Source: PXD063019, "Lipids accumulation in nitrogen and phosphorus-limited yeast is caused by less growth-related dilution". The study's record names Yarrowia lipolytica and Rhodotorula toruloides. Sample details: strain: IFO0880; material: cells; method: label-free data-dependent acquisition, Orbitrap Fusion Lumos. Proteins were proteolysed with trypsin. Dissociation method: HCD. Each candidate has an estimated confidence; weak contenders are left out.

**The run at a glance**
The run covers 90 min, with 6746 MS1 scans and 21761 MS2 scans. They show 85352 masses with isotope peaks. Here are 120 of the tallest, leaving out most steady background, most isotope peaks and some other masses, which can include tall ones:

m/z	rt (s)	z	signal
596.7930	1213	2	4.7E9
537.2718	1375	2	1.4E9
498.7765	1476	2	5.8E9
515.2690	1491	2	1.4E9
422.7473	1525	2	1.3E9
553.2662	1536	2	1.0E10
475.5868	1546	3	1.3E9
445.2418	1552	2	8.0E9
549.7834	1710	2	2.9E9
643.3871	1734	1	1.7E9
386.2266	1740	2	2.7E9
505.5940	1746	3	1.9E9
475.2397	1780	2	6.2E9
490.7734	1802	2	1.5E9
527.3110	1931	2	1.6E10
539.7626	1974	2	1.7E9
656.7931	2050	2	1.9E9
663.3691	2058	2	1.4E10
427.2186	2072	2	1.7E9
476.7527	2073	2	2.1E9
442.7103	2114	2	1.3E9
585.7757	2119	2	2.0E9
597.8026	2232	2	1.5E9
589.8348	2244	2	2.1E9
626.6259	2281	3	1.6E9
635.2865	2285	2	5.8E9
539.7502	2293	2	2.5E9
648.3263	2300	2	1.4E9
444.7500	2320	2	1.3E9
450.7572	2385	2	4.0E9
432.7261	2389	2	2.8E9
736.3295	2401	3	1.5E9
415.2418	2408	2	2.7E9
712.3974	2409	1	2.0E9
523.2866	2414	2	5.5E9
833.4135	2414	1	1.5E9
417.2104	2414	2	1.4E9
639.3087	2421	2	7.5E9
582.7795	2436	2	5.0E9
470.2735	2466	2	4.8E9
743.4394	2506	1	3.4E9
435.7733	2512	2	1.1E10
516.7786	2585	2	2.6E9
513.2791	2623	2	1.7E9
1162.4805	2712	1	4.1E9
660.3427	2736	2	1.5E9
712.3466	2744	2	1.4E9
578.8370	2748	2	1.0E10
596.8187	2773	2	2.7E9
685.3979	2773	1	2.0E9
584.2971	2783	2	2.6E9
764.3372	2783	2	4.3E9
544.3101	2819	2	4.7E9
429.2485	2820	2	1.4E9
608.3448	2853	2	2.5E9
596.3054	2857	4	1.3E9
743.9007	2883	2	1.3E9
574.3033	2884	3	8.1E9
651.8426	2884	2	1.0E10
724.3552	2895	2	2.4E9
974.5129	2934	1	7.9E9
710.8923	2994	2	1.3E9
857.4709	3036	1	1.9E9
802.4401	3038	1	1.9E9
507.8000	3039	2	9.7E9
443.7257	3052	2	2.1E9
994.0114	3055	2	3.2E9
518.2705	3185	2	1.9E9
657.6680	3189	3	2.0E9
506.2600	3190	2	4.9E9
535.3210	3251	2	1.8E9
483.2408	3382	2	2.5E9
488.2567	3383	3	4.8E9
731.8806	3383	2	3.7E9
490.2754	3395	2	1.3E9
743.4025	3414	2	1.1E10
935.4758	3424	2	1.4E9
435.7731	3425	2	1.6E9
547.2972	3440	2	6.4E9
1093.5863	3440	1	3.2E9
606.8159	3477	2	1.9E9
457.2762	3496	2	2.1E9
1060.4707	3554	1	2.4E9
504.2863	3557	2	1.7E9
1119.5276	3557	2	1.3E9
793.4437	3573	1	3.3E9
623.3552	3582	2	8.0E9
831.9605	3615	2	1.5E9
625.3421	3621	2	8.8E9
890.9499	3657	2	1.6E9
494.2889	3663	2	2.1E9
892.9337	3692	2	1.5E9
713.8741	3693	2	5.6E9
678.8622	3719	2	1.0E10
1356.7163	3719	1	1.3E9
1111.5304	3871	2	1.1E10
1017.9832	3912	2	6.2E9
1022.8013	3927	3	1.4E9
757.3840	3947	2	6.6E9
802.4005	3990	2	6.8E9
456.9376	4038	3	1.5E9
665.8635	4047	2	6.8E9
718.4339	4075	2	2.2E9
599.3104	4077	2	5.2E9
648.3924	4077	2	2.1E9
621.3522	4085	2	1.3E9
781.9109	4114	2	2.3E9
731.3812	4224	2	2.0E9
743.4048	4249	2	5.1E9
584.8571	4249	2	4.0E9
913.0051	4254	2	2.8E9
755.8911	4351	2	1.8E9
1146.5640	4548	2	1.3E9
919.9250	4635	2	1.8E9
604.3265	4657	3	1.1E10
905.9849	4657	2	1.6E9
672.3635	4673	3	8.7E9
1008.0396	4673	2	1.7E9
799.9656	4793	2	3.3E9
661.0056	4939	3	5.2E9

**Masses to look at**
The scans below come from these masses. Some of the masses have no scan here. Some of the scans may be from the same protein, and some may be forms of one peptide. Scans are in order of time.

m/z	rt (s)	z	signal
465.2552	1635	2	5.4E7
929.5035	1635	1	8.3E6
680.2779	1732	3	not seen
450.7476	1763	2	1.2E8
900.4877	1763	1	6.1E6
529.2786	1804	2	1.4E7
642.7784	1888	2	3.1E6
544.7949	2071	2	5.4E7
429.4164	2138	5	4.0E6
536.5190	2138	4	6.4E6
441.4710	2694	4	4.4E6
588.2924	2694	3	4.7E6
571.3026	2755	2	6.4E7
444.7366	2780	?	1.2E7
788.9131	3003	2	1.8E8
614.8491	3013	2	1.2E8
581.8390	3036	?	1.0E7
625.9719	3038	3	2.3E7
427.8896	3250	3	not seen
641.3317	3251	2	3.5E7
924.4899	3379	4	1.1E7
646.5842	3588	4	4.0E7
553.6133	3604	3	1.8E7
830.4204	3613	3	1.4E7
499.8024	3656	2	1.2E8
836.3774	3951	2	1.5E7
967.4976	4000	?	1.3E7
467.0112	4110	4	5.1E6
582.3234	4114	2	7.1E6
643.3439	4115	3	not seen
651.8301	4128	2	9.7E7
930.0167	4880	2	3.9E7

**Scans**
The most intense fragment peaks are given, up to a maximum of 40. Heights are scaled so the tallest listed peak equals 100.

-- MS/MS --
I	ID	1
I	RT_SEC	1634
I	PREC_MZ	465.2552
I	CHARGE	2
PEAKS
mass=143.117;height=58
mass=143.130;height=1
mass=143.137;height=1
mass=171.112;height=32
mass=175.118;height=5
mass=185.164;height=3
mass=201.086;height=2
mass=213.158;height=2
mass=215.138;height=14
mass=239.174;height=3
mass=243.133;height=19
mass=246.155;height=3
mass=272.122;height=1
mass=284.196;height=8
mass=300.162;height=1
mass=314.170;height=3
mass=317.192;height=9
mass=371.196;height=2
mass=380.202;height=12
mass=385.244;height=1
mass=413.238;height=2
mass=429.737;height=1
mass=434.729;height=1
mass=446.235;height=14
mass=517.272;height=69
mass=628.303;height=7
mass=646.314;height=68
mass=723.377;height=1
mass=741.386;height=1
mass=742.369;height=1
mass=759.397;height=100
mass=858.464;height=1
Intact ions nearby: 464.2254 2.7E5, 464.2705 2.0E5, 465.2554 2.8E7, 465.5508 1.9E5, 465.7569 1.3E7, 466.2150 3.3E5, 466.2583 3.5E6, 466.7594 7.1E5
Interpreted peaks: 143.117 a2 | 171.112 b2 | 175.118 y1 | 185.164 internal VL-CO | 201.086 internal EA | 213.158 internal VL | 215.138 internal LE-CO | 243.133 internal LE | 246.155 y2 | 272.122 internal AEA | 284.196 b3 | 314.170 internal LEA | 317.192 y3 | 371.196 y7-H2O^2 | 380.202 y7^2 | 385.244 a4 | 413.238 b4 | 429.737 y8^2 | 446.235 y4 | 517.272 y5 | 628.303 y6-H2O | 646.314 y6 | 741.386 y7-H2O | 742.369 y7-NH3 | 759.397 y7 | 858.464 y8
Candidate: AVLEAEAAR (prob. 99%)

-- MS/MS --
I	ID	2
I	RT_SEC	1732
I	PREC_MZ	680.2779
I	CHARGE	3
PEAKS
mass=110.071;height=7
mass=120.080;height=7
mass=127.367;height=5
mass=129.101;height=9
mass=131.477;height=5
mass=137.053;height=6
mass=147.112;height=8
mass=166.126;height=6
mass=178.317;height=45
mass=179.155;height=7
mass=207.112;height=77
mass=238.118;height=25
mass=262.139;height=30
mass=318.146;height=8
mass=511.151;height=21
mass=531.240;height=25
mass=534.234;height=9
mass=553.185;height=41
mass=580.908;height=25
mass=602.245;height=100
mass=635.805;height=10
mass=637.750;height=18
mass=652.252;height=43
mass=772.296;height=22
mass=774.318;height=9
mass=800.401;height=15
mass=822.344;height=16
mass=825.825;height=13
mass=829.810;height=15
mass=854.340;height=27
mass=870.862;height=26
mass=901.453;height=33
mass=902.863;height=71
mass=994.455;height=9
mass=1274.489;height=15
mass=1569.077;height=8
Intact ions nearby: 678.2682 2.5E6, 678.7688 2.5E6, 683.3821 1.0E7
Interpreted peaks: 110.071 imm(H) | 120.080 imm(F) | 129.101 y1-H2O | 147.112 y1 | 207.112 a2 | 262.139 y2 | 318.146 internal PGY | 531.240 y5 | 534.234 b5-H2O | 602.245 y15^3 | 774.318 y7 | 825.825 y13^2 | 854.340 y14^2 | 870.862 y15-CH4SO^2 | 902.863 y15^2
Candidate: SFPGYYHEM(ox)HNEPGDDK (prob. 90%)

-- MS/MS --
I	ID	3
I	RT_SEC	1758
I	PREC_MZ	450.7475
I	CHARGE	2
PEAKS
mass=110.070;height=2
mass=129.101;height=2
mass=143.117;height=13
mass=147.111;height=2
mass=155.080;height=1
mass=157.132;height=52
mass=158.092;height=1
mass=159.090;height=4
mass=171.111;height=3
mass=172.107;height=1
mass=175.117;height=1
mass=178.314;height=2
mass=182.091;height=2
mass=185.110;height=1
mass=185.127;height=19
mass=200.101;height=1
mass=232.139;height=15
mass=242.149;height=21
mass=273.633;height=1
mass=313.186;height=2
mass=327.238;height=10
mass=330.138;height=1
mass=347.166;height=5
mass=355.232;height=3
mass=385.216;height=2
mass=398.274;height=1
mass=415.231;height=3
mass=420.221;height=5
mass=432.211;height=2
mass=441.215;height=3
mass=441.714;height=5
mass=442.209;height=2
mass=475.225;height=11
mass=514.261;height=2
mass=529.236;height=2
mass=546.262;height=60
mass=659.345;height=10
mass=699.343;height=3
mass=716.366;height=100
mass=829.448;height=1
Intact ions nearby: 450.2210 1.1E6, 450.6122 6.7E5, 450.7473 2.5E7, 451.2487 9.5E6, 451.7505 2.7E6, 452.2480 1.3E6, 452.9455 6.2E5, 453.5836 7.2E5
Interpreted peaks: 143.117 internal LG-CO | 157.132 a2 | 158.092 y1-NH3 | 171.111 internal LG | 172.107 internal AQ-CO | 175.117 y1 | 185.127 b2 | 200.101 internal AQ | 232.139 y2 | 242.149 b3 | 273.633 y5^2 | 313.186 internal IAQ | 327.238 a4 | 330.138 y3-NH3 | 347.166 y3 | 355.232 b4 | 415.231 y8^2 | 475.225 y4 | 529.236 y5-NH3 | 546.262 y5 | 659.345 y6 | 699.343 y7-NH3 | 716.366 y7 | 829.448 y8
Candidate: ALGIAQDGR (prob. 99%)

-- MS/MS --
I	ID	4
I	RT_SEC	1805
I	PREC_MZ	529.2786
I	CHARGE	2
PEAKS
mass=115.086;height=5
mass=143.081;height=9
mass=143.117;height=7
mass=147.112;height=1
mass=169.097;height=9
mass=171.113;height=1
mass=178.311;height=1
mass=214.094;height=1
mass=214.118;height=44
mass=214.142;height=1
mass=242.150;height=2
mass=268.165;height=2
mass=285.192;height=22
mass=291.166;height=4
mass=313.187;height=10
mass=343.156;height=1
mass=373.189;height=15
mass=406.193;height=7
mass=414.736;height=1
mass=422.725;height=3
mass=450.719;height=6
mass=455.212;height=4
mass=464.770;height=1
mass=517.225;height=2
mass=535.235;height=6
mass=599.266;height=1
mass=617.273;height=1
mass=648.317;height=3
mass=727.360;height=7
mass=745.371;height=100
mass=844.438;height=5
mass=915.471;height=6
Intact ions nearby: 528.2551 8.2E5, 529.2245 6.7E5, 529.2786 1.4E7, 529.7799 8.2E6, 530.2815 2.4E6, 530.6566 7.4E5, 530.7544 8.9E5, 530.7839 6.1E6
Interpreted peaks: 115.086 a2 | 143.081 b2 | 143.117 internal AV-CO | 147.112 y1 | 171.113 internal AV | 214.118 b3 | 242.150 internal AAV | 268.165 internal AVP | 285.192 a4 | 291.166 y3 | 313.187 b4 | 373.189 y7^2 | 406.193 y4 | 422.725 y8^2 | 455.212 internal PIEN(deam) | 517.225 y5-H2O | 535.235 y5 | 599.266 internal PIEN(deam)GS | 648.317 y6 | 727.360 y7-H2O | 745.371 y7 | 844.438 y8 | 915.471 y9
Candidate: AAAVPIEN(deam)GSK (prob. 99%)

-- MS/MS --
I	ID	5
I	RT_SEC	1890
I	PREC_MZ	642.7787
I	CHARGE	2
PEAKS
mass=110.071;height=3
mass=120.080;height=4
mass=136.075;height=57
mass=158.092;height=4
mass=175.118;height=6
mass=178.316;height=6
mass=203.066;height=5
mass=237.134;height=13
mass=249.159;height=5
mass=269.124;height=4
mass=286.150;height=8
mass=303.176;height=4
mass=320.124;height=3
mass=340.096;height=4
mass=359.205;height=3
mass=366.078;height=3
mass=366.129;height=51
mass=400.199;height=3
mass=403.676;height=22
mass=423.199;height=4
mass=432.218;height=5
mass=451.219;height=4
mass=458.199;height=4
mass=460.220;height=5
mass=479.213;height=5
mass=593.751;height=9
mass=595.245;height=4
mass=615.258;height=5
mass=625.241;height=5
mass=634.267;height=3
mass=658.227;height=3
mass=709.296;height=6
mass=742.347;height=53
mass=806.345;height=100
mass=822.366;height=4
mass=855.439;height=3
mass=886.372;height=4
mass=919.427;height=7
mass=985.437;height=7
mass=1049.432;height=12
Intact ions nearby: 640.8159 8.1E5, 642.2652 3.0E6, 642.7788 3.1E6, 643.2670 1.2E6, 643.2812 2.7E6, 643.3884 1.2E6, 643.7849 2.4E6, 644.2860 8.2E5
Interpreted peaks: 136.075 imm(Y) | 158.092 y1-NH3 | 175.118 y1 | 203.066 b2 | 269.124 internal PNG | 359.205 y3-CH4SO | 366.129 b3 | 403.676 y7^2 | 423.199 y3 | 451.219 y8-H2O^2 | 460.220 y8^2 | 479.213 b4 | 595.245 y5 | 634.267 precursor-NH3^2 | 709.296 y6 | 742.347 y7-CH4SO | 806.345 y7 | 919.427 y8
Candidate: SDYLPNGDTM(ox)R (prob. 99%)
Apparently also in the isolation window: VHYSSM(ox)FDAGR, charge 2, m/z 643.28; its peaks: 237.134 b2 | 303.176 y3 | 400.199 b3 | 886.372 y8 | 1049.432 y9

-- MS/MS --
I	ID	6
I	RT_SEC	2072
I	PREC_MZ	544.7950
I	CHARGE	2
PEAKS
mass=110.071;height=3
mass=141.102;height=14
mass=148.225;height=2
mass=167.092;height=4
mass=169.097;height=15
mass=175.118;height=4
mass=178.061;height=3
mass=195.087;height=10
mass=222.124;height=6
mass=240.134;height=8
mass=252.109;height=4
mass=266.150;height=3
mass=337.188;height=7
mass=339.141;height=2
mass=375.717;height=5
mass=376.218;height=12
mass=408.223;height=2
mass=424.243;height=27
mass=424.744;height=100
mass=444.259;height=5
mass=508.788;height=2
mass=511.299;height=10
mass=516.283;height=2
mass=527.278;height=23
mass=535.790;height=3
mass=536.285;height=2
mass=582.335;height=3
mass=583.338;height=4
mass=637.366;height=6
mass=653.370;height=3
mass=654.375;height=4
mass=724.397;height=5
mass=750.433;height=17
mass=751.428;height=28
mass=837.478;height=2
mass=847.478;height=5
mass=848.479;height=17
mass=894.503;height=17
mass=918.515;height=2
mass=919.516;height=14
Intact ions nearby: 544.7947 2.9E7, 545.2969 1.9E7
Interpreted peaks: 110.071 imm(H) | 167.092 a2 | 175.118 y1 | 195.087 b2 | 252.109 b3 | 516.283 y9^2 | 535.790 precursor-H2O^2 | 536.285 precursor-NH3^2 | 724.397 y6 | 837.478 y7 | 894.503 y8
Candidate: GHGLTYLTAR (prob. 90%)

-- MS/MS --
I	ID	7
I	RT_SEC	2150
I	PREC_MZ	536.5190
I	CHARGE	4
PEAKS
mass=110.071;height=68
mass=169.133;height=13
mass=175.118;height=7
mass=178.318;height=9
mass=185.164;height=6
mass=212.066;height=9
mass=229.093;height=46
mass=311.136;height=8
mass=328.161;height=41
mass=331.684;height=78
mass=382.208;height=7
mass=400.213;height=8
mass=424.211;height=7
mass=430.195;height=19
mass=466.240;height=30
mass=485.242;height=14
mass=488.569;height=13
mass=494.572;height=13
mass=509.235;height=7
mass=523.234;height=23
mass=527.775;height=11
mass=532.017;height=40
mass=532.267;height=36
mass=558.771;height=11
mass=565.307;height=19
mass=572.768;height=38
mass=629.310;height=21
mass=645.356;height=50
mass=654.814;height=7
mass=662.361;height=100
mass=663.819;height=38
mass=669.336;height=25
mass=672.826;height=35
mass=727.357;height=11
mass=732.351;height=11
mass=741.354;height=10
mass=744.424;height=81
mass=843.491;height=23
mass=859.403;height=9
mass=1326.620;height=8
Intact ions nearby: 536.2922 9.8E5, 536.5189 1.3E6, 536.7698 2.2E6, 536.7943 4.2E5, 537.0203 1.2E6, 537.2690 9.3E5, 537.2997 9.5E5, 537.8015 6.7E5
Interpreted peaks: 110.071 imm(H) | 175.118 y1 | 331.684 y5^2 | 400.213 y6^2 | 430.195 b7^2 | 466.240 y3 | 494.572 b12^3 | 523.234 b8^2 | 532.017 precursor-H2O^4 | 532.267 precursor-NH3^4 | 565.307 y4 | 572.768 b9^2 | 629.310 b10^2 | 662.361 y5 | 663.819 b11-H2O^2 | 669.336 y16^3 | 672.826 b11^2 | 732.351 b12-H2O^2 | 741.354 b12^2
Candidate: HSRPHEDWVLSHPVYQR (prob. 99%)
Apparently also in the isolation window: NNVVGEALQK, charge 2, m/z 536.29; its peaks: 229.093 b2 | 328.161 b3 | 645.356 y6 | 744.424 y7 | 843.491 y8

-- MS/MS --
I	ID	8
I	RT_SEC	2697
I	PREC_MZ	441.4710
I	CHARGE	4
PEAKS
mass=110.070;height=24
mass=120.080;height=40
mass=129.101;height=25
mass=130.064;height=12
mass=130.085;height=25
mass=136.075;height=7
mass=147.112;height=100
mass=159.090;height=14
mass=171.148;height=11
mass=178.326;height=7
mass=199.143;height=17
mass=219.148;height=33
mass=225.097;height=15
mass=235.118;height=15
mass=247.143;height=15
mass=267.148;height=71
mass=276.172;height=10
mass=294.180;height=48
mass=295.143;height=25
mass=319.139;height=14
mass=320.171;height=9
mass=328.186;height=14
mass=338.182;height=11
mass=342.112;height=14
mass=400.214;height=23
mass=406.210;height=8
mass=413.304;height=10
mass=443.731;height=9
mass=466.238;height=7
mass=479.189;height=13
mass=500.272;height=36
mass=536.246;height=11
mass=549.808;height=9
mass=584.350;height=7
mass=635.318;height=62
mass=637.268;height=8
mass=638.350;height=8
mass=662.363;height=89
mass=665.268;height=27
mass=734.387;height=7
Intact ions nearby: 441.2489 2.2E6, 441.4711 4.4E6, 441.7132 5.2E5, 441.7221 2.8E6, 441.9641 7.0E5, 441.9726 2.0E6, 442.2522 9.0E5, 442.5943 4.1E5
Against scan 7, the neutral mass is about 380.19 Da lighter. Recurring here: that scan's y3, y5 and y6^2.
Interpreted peaks: 110.070 imm(H) | 136.075 imm(Y) | 159.090 imm(W) | 235.118 b2 | 267.148 y6^3 | 320.171 internal LSH-H2O | 338.182 internal LSH | 400.214 y6^2 | 443.731 y7^2 | 466.238 y3 | 479.189 b4 | 500.272 y8^2 | 549.808 y9^2 | 662.363 y5 | 665.268 b5
Candidate: PHEDWVLSHPVYQR (prob. 98%)

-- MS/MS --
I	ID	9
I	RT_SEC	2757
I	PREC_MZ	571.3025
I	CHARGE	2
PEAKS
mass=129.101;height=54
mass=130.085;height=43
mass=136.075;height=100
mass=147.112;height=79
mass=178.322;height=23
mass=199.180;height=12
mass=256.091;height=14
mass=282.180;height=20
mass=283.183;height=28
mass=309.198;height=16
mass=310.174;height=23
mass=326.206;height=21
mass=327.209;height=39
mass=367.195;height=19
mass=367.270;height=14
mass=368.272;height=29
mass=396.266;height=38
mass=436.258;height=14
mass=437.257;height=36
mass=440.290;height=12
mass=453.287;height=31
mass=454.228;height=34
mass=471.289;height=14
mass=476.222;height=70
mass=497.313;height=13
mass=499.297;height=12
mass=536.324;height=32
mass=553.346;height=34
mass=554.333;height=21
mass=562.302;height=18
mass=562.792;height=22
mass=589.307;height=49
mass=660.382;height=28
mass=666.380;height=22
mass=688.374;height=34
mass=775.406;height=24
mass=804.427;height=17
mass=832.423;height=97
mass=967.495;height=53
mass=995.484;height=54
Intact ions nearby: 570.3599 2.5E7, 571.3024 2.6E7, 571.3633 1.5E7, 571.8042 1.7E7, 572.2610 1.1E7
Interpreted peaks: 129.101 y1-H2O | 130.085 y1-NH3 | 136.075 imm(Y) | 147.112 y1 | 310.174 y2 | 367.195 y3 | 454.228 y4 | 476.222 b4 | 562.302 precursor-H2O^2 | 562.792 precursor-NH3^2 | 589.307 b5 | 660.382 a6 | 666.380 y6 | 688.374 b6 | 775.406 b7 | 804.427 a8 | 832.423 b8 | 967.495 y9-H2O | 995.484 b9
Candidate: RGFDLVSGYK (prob. 99%)

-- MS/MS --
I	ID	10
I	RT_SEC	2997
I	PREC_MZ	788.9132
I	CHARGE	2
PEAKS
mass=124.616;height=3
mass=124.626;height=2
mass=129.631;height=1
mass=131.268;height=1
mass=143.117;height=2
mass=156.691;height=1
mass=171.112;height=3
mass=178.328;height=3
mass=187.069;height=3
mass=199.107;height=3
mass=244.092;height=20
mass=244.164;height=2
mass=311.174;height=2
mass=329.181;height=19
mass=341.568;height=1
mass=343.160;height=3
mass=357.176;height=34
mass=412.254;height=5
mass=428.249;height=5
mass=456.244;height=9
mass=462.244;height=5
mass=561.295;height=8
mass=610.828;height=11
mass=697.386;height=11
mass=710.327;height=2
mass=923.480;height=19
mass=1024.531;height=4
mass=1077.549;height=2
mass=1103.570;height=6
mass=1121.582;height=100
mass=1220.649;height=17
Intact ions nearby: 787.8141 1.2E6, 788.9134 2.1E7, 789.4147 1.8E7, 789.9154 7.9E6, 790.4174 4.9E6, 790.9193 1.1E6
Interpreted peaks: 143.117 internal GI-CO | 171.112 internal GI | 187.069 b2 | 199.107 internal PT | 244.092 b3 | 244.164 y2 | 329.181 a4 | 357.176 b4 | 412.254 y4 | 428.249 a5 | 456.244 b5 | 462.244 y9^2 | 561.295 y11^2 | 610.828 y12^2 | 697.386 y7 | 923.480 y9 | 1024.531 y10 | 1103.570 y11-H2O | 1121.582 y11 | 1220.649 y12
Candidate: DAGIVPTPEPSTPAPK (prob. 99%)

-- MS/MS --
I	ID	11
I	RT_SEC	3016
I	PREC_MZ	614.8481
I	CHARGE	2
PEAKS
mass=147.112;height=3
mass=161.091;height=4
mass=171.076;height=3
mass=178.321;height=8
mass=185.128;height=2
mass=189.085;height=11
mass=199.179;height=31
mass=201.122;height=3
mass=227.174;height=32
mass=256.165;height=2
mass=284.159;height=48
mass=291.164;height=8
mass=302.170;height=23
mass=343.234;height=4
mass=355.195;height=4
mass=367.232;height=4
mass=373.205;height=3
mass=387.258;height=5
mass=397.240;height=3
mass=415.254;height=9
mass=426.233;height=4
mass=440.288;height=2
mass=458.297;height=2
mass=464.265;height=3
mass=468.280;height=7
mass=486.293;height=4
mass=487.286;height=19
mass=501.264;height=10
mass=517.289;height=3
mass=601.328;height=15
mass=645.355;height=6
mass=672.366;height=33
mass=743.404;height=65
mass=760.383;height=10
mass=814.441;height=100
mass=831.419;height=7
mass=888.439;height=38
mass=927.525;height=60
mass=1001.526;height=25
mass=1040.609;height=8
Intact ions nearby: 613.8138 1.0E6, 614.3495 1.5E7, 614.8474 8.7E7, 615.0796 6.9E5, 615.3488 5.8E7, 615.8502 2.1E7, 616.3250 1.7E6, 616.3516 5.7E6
Interpreted peaks: 147.112 y1 | 161.091 a2 | 171.076 b2-H2O | 185.128 internal LA | 189.085 b2 | 201.122 internal SI | 256.165 internal LAA | 284.159 b3-H2O | 291.164 y3 | 302.170 b3 | 373.205 y4-NH3 | 387.258 a4 | 397.240 b4-H2O | 415.254 b4 | 458.297 a5 | 464.265 y10^2 | 468.280 b5-H2O | 486.293 b5 | 487.286 y5 | 601.328 y6 | 672.366 y7 | 743.404 y8 | 814.441 y9 | 927.525 y10 | 1040.609 y11
Candidate: TSILAAANPVGSK (prob. 99%)
Apparently also in the isolation window: LLIGADGASSPVK, charge 2, m/z 614.35; its peaks: 227.174 b2 | 343.234 y3 | 645.355 y7 | 760.383 y8 | 831.419 y9 | 888.439 y10 | 1001.526 y11

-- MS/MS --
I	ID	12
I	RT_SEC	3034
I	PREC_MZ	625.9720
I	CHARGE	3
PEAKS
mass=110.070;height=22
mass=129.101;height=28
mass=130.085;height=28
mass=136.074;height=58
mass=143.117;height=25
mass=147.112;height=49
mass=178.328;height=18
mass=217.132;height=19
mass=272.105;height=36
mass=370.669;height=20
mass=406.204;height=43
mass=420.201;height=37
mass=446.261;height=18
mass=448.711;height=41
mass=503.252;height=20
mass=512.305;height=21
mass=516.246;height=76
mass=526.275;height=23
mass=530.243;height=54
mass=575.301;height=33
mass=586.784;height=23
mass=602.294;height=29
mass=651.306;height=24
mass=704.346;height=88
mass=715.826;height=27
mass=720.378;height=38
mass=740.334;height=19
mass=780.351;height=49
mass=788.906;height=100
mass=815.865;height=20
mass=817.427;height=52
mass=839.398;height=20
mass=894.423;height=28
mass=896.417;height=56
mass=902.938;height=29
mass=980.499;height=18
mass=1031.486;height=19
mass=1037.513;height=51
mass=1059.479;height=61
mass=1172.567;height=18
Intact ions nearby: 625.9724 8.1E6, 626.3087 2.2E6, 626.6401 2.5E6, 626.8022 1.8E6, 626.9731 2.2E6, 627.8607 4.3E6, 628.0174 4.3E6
Interpreted peaks: 110.070 imm(H) | 129.101 y1-H2O | 130.085 y1-NH3 | 136.074 imm(Y) | 147.112 y1 | 272.105 a2 | 370.669 b5^2 | 420.201 b6^2 | 446.261 y4 | 448.711 b7^2 | 526.275 y13^3 | 530.243 b8^2 | 575.301 y5 | 586.784 b9^2 | 602.294 y14^3 | 651.306 b10^2 | 704.346 y6 | 715.826 b11^2 | 720.378 y12^2 | 740.334 b5 | 780.351 b12^2 | 788.906 y13^2 | 815.865 b13^2 | 817.427 y7 | 839.398 b6 | 894.423 y14-NH3^2 | 896.417 b7 | 902.938 y14^2 | 980.499 y8 | 1031.486 a8 | 1037.513 y9 | 1059.479 b8 | 1172.567 b9
Candidate: AC(nem)HRFVGYLEEEAVK (prob. 99%)

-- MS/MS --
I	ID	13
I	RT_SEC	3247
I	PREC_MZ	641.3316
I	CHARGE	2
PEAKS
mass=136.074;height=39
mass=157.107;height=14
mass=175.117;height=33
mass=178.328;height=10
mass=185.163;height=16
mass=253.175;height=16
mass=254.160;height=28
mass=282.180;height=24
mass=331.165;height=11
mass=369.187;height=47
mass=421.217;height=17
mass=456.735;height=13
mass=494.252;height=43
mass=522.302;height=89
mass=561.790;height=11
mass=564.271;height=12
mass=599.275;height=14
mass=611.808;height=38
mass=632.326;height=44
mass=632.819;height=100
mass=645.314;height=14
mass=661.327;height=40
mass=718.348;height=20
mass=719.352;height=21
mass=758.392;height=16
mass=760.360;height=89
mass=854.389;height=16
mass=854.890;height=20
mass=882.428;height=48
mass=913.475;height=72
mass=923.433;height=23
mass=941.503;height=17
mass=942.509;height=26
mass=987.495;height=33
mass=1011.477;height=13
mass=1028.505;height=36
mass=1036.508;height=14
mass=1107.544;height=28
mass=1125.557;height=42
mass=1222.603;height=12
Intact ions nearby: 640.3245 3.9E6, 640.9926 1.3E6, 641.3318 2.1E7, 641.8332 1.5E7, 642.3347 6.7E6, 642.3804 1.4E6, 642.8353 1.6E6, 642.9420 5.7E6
Interpreted peaks: 136.074 imm(Y) | 157.107 y1-H2O | 175.117 y1 | 254.160 b2 | 369.187 b3 | 522.302 y4 | 632.326 precursor-H2O^2 | 632.819 precursor-NH3^2 | 760.360 b6 | 913.475 y7 | 1011.477 y8-NH3 | 1028.505 y8 | 1036.508 b8 | 1107.544 b9 | 1125.557 y9
Candidate: RPDIYDYLAR (prob. 99%)

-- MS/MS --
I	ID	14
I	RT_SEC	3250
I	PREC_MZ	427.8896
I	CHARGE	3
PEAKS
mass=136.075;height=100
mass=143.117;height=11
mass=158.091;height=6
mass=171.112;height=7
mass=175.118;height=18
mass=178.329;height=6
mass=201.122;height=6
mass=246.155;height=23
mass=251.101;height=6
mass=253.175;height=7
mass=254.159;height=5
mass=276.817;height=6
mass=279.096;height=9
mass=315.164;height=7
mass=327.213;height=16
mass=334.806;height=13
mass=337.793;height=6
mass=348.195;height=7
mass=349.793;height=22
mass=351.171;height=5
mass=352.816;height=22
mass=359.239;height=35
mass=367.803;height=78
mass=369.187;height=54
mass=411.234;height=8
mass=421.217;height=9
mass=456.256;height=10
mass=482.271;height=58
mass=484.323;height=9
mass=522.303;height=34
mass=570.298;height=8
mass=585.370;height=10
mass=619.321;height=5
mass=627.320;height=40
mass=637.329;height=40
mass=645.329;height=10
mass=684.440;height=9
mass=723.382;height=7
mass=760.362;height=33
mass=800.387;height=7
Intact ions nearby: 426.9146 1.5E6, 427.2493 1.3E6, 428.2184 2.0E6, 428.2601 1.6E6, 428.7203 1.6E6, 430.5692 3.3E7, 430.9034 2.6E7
Same neutral mass as scan 13, at another charge and at about the same time. Shared peaks include that scan's b2, b3, b6, y1 and y4.
Interpreted peaks: 136.075 imm(Y) | 158.091 y1-NH3 | 175.118 y1 | 246.155 y2 | 251.101 internal YD-CO | 254.159 b2 | 279.096 internal YD | 351.171 b3-H2O | 359.239 y3 | 369.187 b3 | 482.271 b4 | 522.303 y4 | 619.321 y5-H2O | 627.320 b5-H2O | 637.329 y5 | 645.329 b5 | 760.362 b6 | 800.387 y6
Candidate: RPDIYDYLAR (prob. 99%)

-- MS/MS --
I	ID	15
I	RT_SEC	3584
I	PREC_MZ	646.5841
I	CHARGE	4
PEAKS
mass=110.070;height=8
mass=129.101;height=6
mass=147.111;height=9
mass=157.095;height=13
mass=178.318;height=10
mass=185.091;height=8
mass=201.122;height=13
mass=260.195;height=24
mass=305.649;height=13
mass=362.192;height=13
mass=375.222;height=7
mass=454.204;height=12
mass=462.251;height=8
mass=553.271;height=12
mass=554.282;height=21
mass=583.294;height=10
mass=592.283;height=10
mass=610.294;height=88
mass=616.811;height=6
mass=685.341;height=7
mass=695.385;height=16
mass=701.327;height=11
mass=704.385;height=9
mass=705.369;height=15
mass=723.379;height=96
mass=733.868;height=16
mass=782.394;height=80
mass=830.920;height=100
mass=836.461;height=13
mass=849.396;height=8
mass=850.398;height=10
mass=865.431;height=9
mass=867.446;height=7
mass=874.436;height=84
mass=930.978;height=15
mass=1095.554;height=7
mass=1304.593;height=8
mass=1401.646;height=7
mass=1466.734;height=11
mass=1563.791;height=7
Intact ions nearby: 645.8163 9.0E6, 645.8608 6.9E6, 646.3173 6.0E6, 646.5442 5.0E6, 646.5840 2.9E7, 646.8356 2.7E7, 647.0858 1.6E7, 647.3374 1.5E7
Interpreted peaks: 110.070 imm(H) | 129.101 y1-H2O | 147.111 y1 | 157.095 internal GV | 185.091 internal SP | 201.122 internal IS | 260.195 y2 | 305.649 b7^2 | 362.192 b8^2 | 375.222 y3 | 454.204 b5 | 462.251 b10^2 | 553.271 b6 | 554.282 y14^3 | 583.294 y15^3 | 592.283 b7-H2O | 610.294 b7 | 616.811 y10^2 | 685.341 y11^2 | 695.385 a8 | 704.385 y6 | 705.369 b8-H2O | 723.379 b8 | 733.868 y12^2 | 782.394 y13^2 | 830.920 y14^2 | 836.461 b9 | 865.431 y15-H2O^2 | 867.446 y7 | 874.436 y15^2 | 930.978 y16^2 | 1095.554 y9 | 1466.734 y12 | 1563.791 y13
Candidate: HSTAGVGLISPPPHHDIYSIEDLK (prob. 99%)

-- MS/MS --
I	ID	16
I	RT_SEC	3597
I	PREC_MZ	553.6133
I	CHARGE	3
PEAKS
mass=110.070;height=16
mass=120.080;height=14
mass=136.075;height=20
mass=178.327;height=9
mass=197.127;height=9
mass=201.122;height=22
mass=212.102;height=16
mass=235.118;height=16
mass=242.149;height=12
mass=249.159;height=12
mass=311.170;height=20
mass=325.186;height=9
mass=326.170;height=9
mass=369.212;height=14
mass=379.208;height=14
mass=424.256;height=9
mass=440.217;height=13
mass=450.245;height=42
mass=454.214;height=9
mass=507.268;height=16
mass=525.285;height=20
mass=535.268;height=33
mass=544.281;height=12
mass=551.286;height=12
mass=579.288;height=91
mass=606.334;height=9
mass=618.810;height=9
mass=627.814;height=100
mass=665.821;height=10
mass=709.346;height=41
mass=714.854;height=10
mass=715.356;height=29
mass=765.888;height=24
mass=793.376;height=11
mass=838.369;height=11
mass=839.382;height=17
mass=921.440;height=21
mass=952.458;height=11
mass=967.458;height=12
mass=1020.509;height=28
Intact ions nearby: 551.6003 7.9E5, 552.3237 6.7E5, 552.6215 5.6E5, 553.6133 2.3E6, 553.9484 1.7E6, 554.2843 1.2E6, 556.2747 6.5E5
Interpreted peaks: 110.070 imm(H) | 120.080 imm(F) | 136.075 imm(Y) | 235.118 internal PH | 242.149 b3 | 379.208 y3 | 450.245 y4 | 579.288 y5 | 618.810 y11-H2O^2 | 627.814 y11^2 | 709.346 y12^2 | 765.888 y13^2 | 921.440 y8 | 967.458 b9 | 1020.509 y9
Candidate: GAIYPHVDNLEAFGR (prob. 99%)

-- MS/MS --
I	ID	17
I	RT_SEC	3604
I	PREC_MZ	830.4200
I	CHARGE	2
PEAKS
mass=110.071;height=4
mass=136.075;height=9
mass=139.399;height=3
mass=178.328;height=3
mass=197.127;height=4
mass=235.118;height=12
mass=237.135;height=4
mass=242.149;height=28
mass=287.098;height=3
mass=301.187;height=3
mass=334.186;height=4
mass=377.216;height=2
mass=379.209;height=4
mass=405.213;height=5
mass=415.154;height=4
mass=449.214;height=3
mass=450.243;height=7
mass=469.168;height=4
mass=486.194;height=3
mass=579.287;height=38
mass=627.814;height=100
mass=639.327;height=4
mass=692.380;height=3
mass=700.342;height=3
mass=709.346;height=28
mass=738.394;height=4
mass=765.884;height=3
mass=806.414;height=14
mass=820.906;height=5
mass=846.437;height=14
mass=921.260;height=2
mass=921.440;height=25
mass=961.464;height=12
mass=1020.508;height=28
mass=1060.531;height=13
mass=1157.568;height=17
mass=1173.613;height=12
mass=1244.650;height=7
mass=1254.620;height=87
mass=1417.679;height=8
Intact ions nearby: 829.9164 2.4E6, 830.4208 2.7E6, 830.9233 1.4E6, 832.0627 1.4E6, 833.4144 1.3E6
Interpreted peaks: 110.071 imm(H) | 136.075 imm(Y) | 235.118 internal PH | 237.135 internal HV | 242.149 b3 | 334.186 internal PHV | 377.216 a4 | 379.209 y3 | 405.213 b4 | 449.214 internal PHVD | 450.243 y4 | 579.287 y5 | 627.814 y11^2 | 639.327 b6 | 700.342 y12-H2O^2 | 709.346 y12^2 | 738.394 b7 | 765.884 y13^2 | 806.414 y7 | 820.906 precursor-H2O^2 | 921.440 y8 | 1020.508 y9 | 1157.568 y10 | 1254.620 y11 | 1417.679 y12
Candidate: GAIYPHVDNLEAFGR at M+1 (prob. 99%)

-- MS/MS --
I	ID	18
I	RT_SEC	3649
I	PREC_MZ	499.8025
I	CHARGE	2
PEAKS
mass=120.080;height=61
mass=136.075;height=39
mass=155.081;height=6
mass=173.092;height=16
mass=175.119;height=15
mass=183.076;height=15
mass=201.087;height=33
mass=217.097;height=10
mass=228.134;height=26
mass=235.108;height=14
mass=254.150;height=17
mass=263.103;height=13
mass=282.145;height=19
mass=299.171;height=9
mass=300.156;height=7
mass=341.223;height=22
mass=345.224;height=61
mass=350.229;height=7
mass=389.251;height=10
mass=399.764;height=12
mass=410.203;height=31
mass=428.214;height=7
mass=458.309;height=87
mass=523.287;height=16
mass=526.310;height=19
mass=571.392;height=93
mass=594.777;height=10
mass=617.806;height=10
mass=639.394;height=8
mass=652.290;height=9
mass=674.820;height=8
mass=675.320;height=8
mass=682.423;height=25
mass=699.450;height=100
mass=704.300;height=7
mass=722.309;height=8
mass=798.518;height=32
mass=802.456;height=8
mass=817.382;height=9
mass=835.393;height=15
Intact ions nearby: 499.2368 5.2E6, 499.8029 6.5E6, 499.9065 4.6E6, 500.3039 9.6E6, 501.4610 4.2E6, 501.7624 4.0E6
Interpreted peaks: 173.092 a2 | 175.119 y1 | 183.076 b2-H2O | 201.087 b2 | 228.134 internal VQ | 282.145 b3-H2O | 299.171 internal AVQ | 300.156 b3 | 345.224 y3 | 350.229 y6^2 | 399.764 y7^2 | 410.203 b4-H2O | 428.214 b4 | 458.309 y4 | 523.287 b5-H2O | 571.392 y5 | 682.423 y6-NH3 | 699.450 y6 | 798.518 y7
Candidate: EAVQILGLR (prob. 99%)

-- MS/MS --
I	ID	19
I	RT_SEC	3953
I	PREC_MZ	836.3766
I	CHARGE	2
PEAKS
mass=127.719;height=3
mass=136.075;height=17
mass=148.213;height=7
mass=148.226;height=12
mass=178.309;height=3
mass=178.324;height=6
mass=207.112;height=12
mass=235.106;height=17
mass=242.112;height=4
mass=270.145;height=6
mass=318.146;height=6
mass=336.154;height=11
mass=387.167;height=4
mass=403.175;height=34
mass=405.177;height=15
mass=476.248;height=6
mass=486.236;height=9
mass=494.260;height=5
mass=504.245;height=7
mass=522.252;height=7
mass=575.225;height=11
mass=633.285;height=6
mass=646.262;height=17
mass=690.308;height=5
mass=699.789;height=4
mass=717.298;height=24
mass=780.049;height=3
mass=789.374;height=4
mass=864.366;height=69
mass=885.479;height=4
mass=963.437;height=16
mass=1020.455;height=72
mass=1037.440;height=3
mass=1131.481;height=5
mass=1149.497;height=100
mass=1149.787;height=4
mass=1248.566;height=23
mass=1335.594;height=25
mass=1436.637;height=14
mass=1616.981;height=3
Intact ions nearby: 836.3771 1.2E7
Interpreted peaks: 136.075 imm(Y) | 207.112 a2 | 235.106 b2 | 318.146 b3-H2O | 336.154 b3 | 403.175 y2 | 405.177 b4-H2O | 494.260 a5 | 504.245 b5-H2O | 522.252 b5 | 575.225 y4 | 633.285 b6-H2O | 646.262 y5 | 690.308 b7-H2O | 717.298 y6 | 789.374 b8-H2O | 864.366 y7 | 963.437 y8 | 1020.455 y9 | 1131.481 y10-H2O | 1149.497 y10 | 1248.566 y11 | 1335.594 y12 | 1436.637 y13
Candidate: YATSVEGVFAAGDC(nem)R at M+1 (prob. 99%)

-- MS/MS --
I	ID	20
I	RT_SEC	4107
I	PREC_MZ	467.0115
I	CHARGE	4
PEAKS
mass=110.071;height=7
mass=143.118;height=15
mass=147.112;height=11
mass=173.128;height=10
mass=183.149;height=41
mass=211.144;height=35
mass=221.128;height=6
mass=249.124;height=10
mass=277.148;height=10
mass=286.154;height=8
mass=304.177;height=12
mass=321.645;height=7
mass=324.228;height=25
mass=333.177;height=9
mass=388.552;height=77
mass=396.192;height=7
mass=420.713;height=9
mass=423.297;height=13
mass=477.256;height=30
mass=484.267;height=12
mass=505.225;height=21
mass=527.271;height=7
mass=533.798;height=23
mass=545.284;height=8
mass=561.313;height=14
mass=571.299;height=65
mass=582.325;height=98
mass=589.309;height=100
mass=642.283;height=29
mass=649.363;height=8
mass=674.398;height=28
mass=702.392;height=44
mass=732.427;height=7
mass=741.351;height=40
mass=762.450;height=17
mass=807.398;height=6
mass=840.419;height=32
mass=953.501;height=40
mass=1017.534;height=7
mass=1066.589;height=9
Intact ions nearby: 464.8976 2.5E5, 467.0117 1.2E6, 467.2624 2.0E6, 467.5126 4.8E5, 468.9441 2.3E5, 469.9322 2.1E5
Interpreted peaks: 110.071 imm(H) | 147.112 y1 | 183.149 internal LP-CO | 211.144 internal LP | 286.154 b5-H2O^2 | 304.177 b2 | 321.645 y6^2 | 324.228 internal LPL | 333.177 y3 | 388.552 y11^3 | 420.713 y8^2 | 423.297 internal PLLV | 477.256 y9^2 | 484.267 b4-H2O | 505.225 y5 | 533.798 y10^2 | 561.313 a5 | 571.299 b5-H2O | 582.325 y11^2 | 589.309 b5 | 642.283 y6 | 674.398 a6 | 702.392 b6 | 741.351 y7 | 840.419 y8 | 953.501 y9 | 1066.589 y10
Candidate: RFPTSLPLLVVHGDADK (prob. 99%)

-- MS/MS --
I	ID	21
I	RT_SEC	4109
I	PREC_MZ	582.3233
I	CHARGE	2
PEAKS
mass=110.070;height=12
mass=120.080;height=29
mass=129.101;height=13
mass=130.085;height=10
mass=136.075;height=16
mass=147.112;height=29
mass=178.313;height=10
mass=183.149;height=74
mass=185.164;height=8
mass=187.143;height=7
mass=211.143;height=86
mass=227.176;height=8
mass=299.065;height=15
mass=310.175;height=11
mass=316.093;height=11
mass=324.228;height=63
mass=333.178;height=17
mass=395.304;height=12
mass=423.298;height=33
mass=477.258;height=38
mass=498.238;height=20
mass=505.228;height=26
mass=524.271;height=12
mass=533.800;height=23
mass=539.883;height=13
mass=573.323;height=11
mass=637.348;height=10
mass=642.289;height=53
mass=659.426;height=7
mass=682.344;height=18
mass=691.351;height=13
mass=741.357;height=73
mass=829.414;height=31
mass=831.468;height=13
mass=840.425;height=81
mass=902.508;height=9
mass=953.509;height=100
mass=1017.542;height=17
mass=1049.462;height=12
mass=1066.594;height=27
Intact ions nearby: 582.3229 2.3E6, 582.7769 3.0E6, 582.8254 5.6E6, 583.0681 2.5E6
Against scan 20, the neutral mass is about 701.38 Da lighter. Recurring here: that scan's y5, y6, y7, y8, y9, y9^2, y10 and y10^2.
Interpreted peaks: 110.070 imm(H) | 129.101 y1-H2O | 130.085 y1-NH3 | 147.112 y1 | 183.149 a2 | 211.143 b2 | 227.176 internal LL | 324.228 b3 | 333.178 y3 | 395.304 a4 | 423.298 b4 | 477.258 y9^2 | 505.228 y5 | 533.800 y10^2 | 573.323 precursor-H2O^2 | 642.289 y6 | 659.426 b6 | 741.357 y7 | 831.468 b8 | 840.425 y8 | 902.508 b9 | 953.509 y9 | 1017.542 b10 | 1066.594 y10
Candidate: PLLVVHGDADK (prob. 99%)

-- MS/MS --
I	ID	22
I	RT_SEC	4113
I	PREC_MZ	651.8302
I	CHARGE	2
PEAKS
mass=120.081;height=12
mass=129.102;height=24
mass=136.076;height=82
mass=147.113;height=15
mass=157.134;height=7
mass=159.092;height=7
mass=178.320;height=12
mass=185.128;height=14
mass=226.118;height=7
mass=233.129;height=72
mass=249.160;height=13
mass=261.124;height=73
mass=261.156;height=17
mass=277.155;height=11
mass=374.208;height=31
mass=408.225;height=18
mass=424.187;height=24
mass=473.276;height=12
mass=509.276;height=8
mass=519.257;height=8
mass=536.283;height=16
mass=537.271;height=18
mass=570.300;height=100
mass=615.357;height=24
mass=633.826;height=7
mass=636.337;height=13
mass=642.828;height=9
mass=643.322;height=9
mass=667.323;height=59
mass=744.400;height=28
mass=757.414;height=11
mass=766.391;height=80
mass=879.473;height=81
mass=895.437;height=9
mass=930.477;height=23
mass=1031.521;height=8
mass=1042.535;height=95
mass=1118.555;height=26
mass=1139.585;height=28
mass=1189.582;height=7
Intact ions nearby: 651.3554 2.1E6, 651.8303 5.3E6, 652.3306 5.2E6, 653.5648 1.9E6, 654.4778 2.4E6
Interpreted peaks: 120.081 imm(F) | 129.102 y1-H2O | 136.076 imm(Y) | 147.113 y1 | 233.129 a2 | 249.160 internal YL-CO | 261.124 b2 | 261.156 y2 | 277.155 internal YL | 374.208 internal PYL | 408.225 y3 | 424.187 b3 | 473.276 internal PYLV | 509.276 a4 | 519.257 b4-H2O | 536.283 y4 | 537.271 b4 | 570.300 y9^2 | 636.337 b5 | 642.828 precursor-H2O^2 | 643.322 precursor-NH3^2 | 667.323 y5 | 766.391 y6 | 879.473 y7 | 895.437 b7 | 1042.535 y8 | 1139.585 y9
Candidate: YPYLVMQFNK (prob. 99%)

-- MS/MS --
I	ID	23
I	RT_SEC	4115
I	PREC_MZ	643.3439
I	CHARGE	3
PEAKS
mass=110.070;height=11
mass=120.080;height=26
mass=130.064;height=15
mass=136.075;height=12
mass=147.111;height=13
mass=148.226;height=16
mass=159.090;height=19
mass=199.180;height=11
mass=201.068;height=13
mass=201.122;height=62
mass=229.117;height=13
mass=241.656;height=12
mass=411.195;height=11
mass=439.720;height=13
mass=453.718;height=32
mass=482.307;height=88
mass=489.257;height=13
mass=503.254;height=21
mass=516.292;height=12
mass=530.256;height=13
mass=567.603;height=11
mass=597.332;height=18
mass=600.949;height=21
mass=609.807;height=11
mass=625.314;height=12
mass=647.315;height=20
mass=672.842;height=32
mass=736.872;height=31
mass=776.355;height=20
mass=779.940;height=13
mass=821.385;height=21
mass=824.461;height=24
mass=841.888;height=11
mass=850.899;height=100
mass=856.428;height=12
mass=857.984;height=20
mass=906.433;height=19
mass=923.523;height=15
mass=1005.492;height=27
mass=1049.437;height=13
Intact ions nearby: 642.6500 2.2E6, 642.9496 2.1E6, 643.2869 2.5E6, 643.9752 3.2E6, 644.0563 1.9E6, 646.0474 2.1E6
Interpreted peaks: 110.070 imm(H) | 241.656 y4^2 | 453.718 b8^2 | 482.307 y4 | 503.254 b9^2 | 597.332 y5 | 609.807 b11^2 | 824.461 y7 | 906.433 b8 | 923.523 y8 | 1005.492 b9
Candidate: PDDIHSQLVVNIDPPIR (prob. 90%)

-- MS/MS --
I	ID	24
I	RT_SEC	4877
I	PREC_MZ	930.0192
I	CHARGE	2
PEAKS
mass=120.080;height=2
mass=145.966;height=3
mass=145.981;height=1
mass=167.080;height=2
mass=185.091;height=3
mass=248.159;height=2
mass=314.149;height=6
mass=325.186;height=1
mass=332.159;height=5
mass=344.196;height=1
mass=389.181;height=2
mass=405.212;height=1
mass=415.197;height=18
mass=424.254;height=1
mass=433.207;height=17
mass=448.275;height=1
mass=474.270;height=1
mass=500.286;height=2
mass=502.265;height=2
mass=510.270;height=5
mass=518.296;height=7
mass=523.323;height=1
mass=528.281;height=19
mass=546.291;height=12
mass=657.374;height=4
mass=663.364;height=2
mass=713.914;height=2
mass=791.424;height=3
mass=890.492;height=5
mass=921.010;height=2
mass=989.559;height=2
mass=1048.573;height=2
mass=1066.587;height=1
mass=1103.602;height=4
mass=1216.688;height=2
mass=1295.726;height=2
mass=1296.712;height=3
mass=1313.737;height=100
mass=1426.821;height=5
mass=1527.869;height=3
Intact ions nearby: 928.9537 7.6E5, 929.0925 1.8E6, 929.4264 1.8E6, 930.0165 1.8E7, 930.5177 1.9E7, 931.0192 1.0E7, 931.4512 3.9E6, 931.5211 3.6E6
Interpreted peaks: 120.080 imm(F) | 167.080 b2-H2O | 185.091 b2 | 248.159 y2 | 314.149 b3-H2O | 325.186 internal PLN | 332.159 b3 | 405.212 a4 | 415.197 b4-H2O | 424.254 internal PLNV | 433.207 b4 | 448.275 y4 | 518.296 a5 | 523.323 internal PLNVV | 528.281 b5-H2O | 546.291 b5 | 657.374 y12^2 | 663.364 y6 | 713.914 y13^2 | 791.424 y7 | 890.492 y8 | 921.010 precursor-H2O^2 | 989.559 y9 | 1103.602 y10 | 1216.688 y11 | 1295.726 y12-H2O | 1296.712 y12-NH3 | 1313.737 y12 | 1426.821 y13 | 1527.869 y14
Candidate: PSFTIPLNVVQNTSITK (prob. 99%)

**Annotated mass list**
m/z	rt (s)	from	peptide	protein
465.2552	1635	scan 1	AVLEAEAAR	Glutamate synthase [NADH] (A0A0K3CF34)
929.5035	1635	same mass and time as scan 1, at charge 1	AVLEAEAAR	Glutamate synthase [NADH] (A0A0K3CF34)
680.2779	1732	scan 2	SFPGYYHEM(ox)HNEPGDDK	RHTO0S09e07646g1_1 (A0A061B5C7)
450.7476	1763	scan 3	ALGIAQDGR	Glutamate synthase [NADH] (A0A0K3CF34)
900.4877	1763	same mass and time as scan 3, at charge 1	ALGIAQDGR	Glutamate synthase [NADH] (A0A0K3CF34)
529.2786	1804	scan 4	AAAVPIEN(deam)GSK	Glutamate synthase [NADH] (A0A0K3CF34)
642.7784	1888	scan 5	SDYLPNGDTM(ox)R	Glutamate synthase [NADH] (A0A0K3CF34)
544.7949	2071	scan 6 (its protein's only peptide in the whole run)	GHGLTYLTAR	RNA polymerase-associated protein LEO1 (A0A511KEU8) (rests on one peptide)
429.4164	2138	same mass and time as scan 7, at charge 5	HSRPHEDWVLSHPVYQR	Alternative oxidase (A0A061B4L4)
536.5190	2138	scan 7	HSRPHEDWVLSHPVYQR	Alternative oxidase (A0A061B4L4)
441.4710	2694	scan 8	PHEDWVLSHPVYQR	Alternative oxidase (A0A061B4L4)
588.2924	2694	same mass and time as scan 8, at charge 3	PHEDWVLSHPVYQR	Alternative oxidase (A0A061B4L4)
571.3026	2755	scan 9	RGFDLVSGYK	Alternative oxidase (A0A061B4L4)
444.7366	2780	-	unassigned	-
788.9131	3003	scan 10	DAGIVPTPEPSTPAPK	Alternative oxidase (A0A061B4L4)
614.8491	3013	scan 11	TSILAAANPVGSK	DNA helicase (A0A061BJ34)
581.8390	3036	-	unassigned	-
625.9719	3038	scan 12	AC(nem)HRFVGYLEEEAVK	Alternative oxidase (A0A061B4L4)
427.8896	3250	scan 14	RPDIYDYLAR	DNA helicase (A0A061BJ34)
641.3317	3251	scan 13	RPDIYDYLAR	DNA helicase (A0A061BJ34)
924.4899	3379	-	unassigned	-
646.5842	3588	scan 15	HSTAGVGLISPPPHHDIYSIEDLK	Glutamate synthase [NADH] (A0A0K3CF34)
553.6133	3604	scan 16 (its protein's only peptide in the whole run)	GAIYPHVDNLEAFGR	BY PROTMAP: gi|472583675|gb|EMS21299.1| oxoglutarate/iron-dependent oxygenase [Rhodosporidium toruloides NP11] gi|647403281|emb|CDR49423.1| RHTO0S26e01442g1_1 [Rhodosporidium toruloides] (A0A0K3C9W0) (rests on one peptide)
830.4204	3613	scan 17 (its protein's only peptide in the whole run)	GAIYPHVDNLEAFGR at M+1	BY PROTMAP: gi|472583675|gb|EMS21299.1| oxoglutarate/iron-dependent oxygenase [Rhodosporidium toruloides NP11] gi|647403281|emb|CDR49423.1| RHTO0S26e01442g1_1 [Rhodosporidium toruloides] (A0A0K3C9W0) (rests on one peptide)
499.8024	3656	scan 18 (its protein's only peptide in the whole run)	EAVQILGLR	Mitochondrial import inner membrane translocase subunit TIM14 (A0A061ALJ9) (rests on one peptide)
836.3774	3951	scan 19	YATSVEGVFAAGDC(nem)R at M+1	Glutamate synthase [NADH] (A0A0K3CF34)
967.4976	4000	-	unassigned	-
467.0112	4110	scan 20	RFPTSLPLLVVHGDADK	RHTO0S09e07646g1_1 (A0A061B5C7)
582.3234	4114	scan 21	PLLVVHGDADK	RHTO0S09e07646g1_1 (A0A061B5C7)
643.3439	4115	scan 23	PDDIHSQLVVNIDPPIR	FACT complex subunit POB3 (A0A0K3CQE5)
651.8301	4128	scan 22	YPYLVMQFNK	FACT complex subunit POB3 (A0A0K3CQE5)
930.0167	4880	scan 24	PSFTIPLNVVQNTSITK	FACT complex subunit POB3 (A0A0K3CQE5)

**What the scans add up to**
- Scans 1, 3, 4, 5, 15 and 19: 6 peptides of Glutamate synthase [NADH] (FGENESH: predicted gene_8.25, A0A0K3CF34). These scans cover residues 1007-1017, 1071-1094, 1585-1593, 1616-1626, 2075-2083 and 2093-2107 of its 2169 residues.
- Scans 2, 20 and 21: 3 peptides of RHTO0S09e07646g1_1 (RHTO0S_09e07646g, A0A061B5C7). These scans cover residues 223-239 and 265-281 of its 369 residues.
- Scans 7, 8, 9, 10 and 12: 5 peptides of Alternative oxidase (RHTO0S_09e04192g, A0A061B4L4). These scans cover residues 64-79, 84-100, 130-139 and 264-278 of its 396 residues.
- Scans 11, 13 and 14: 2 peptides of DNA helicase (RHTO0S_26e01090g, A0A061BJ34). These scans cover residues 646-655 and 805-817 of its 1074 residues.
- Scans 22, 23 and 24: 3 peptides of FACT complex subunit POB3 (FGENESH: predicted gene_14.111, A0A0K3CQE5). These scans cover residues 125-141, 298-314 and 320-329 of its 586 residues.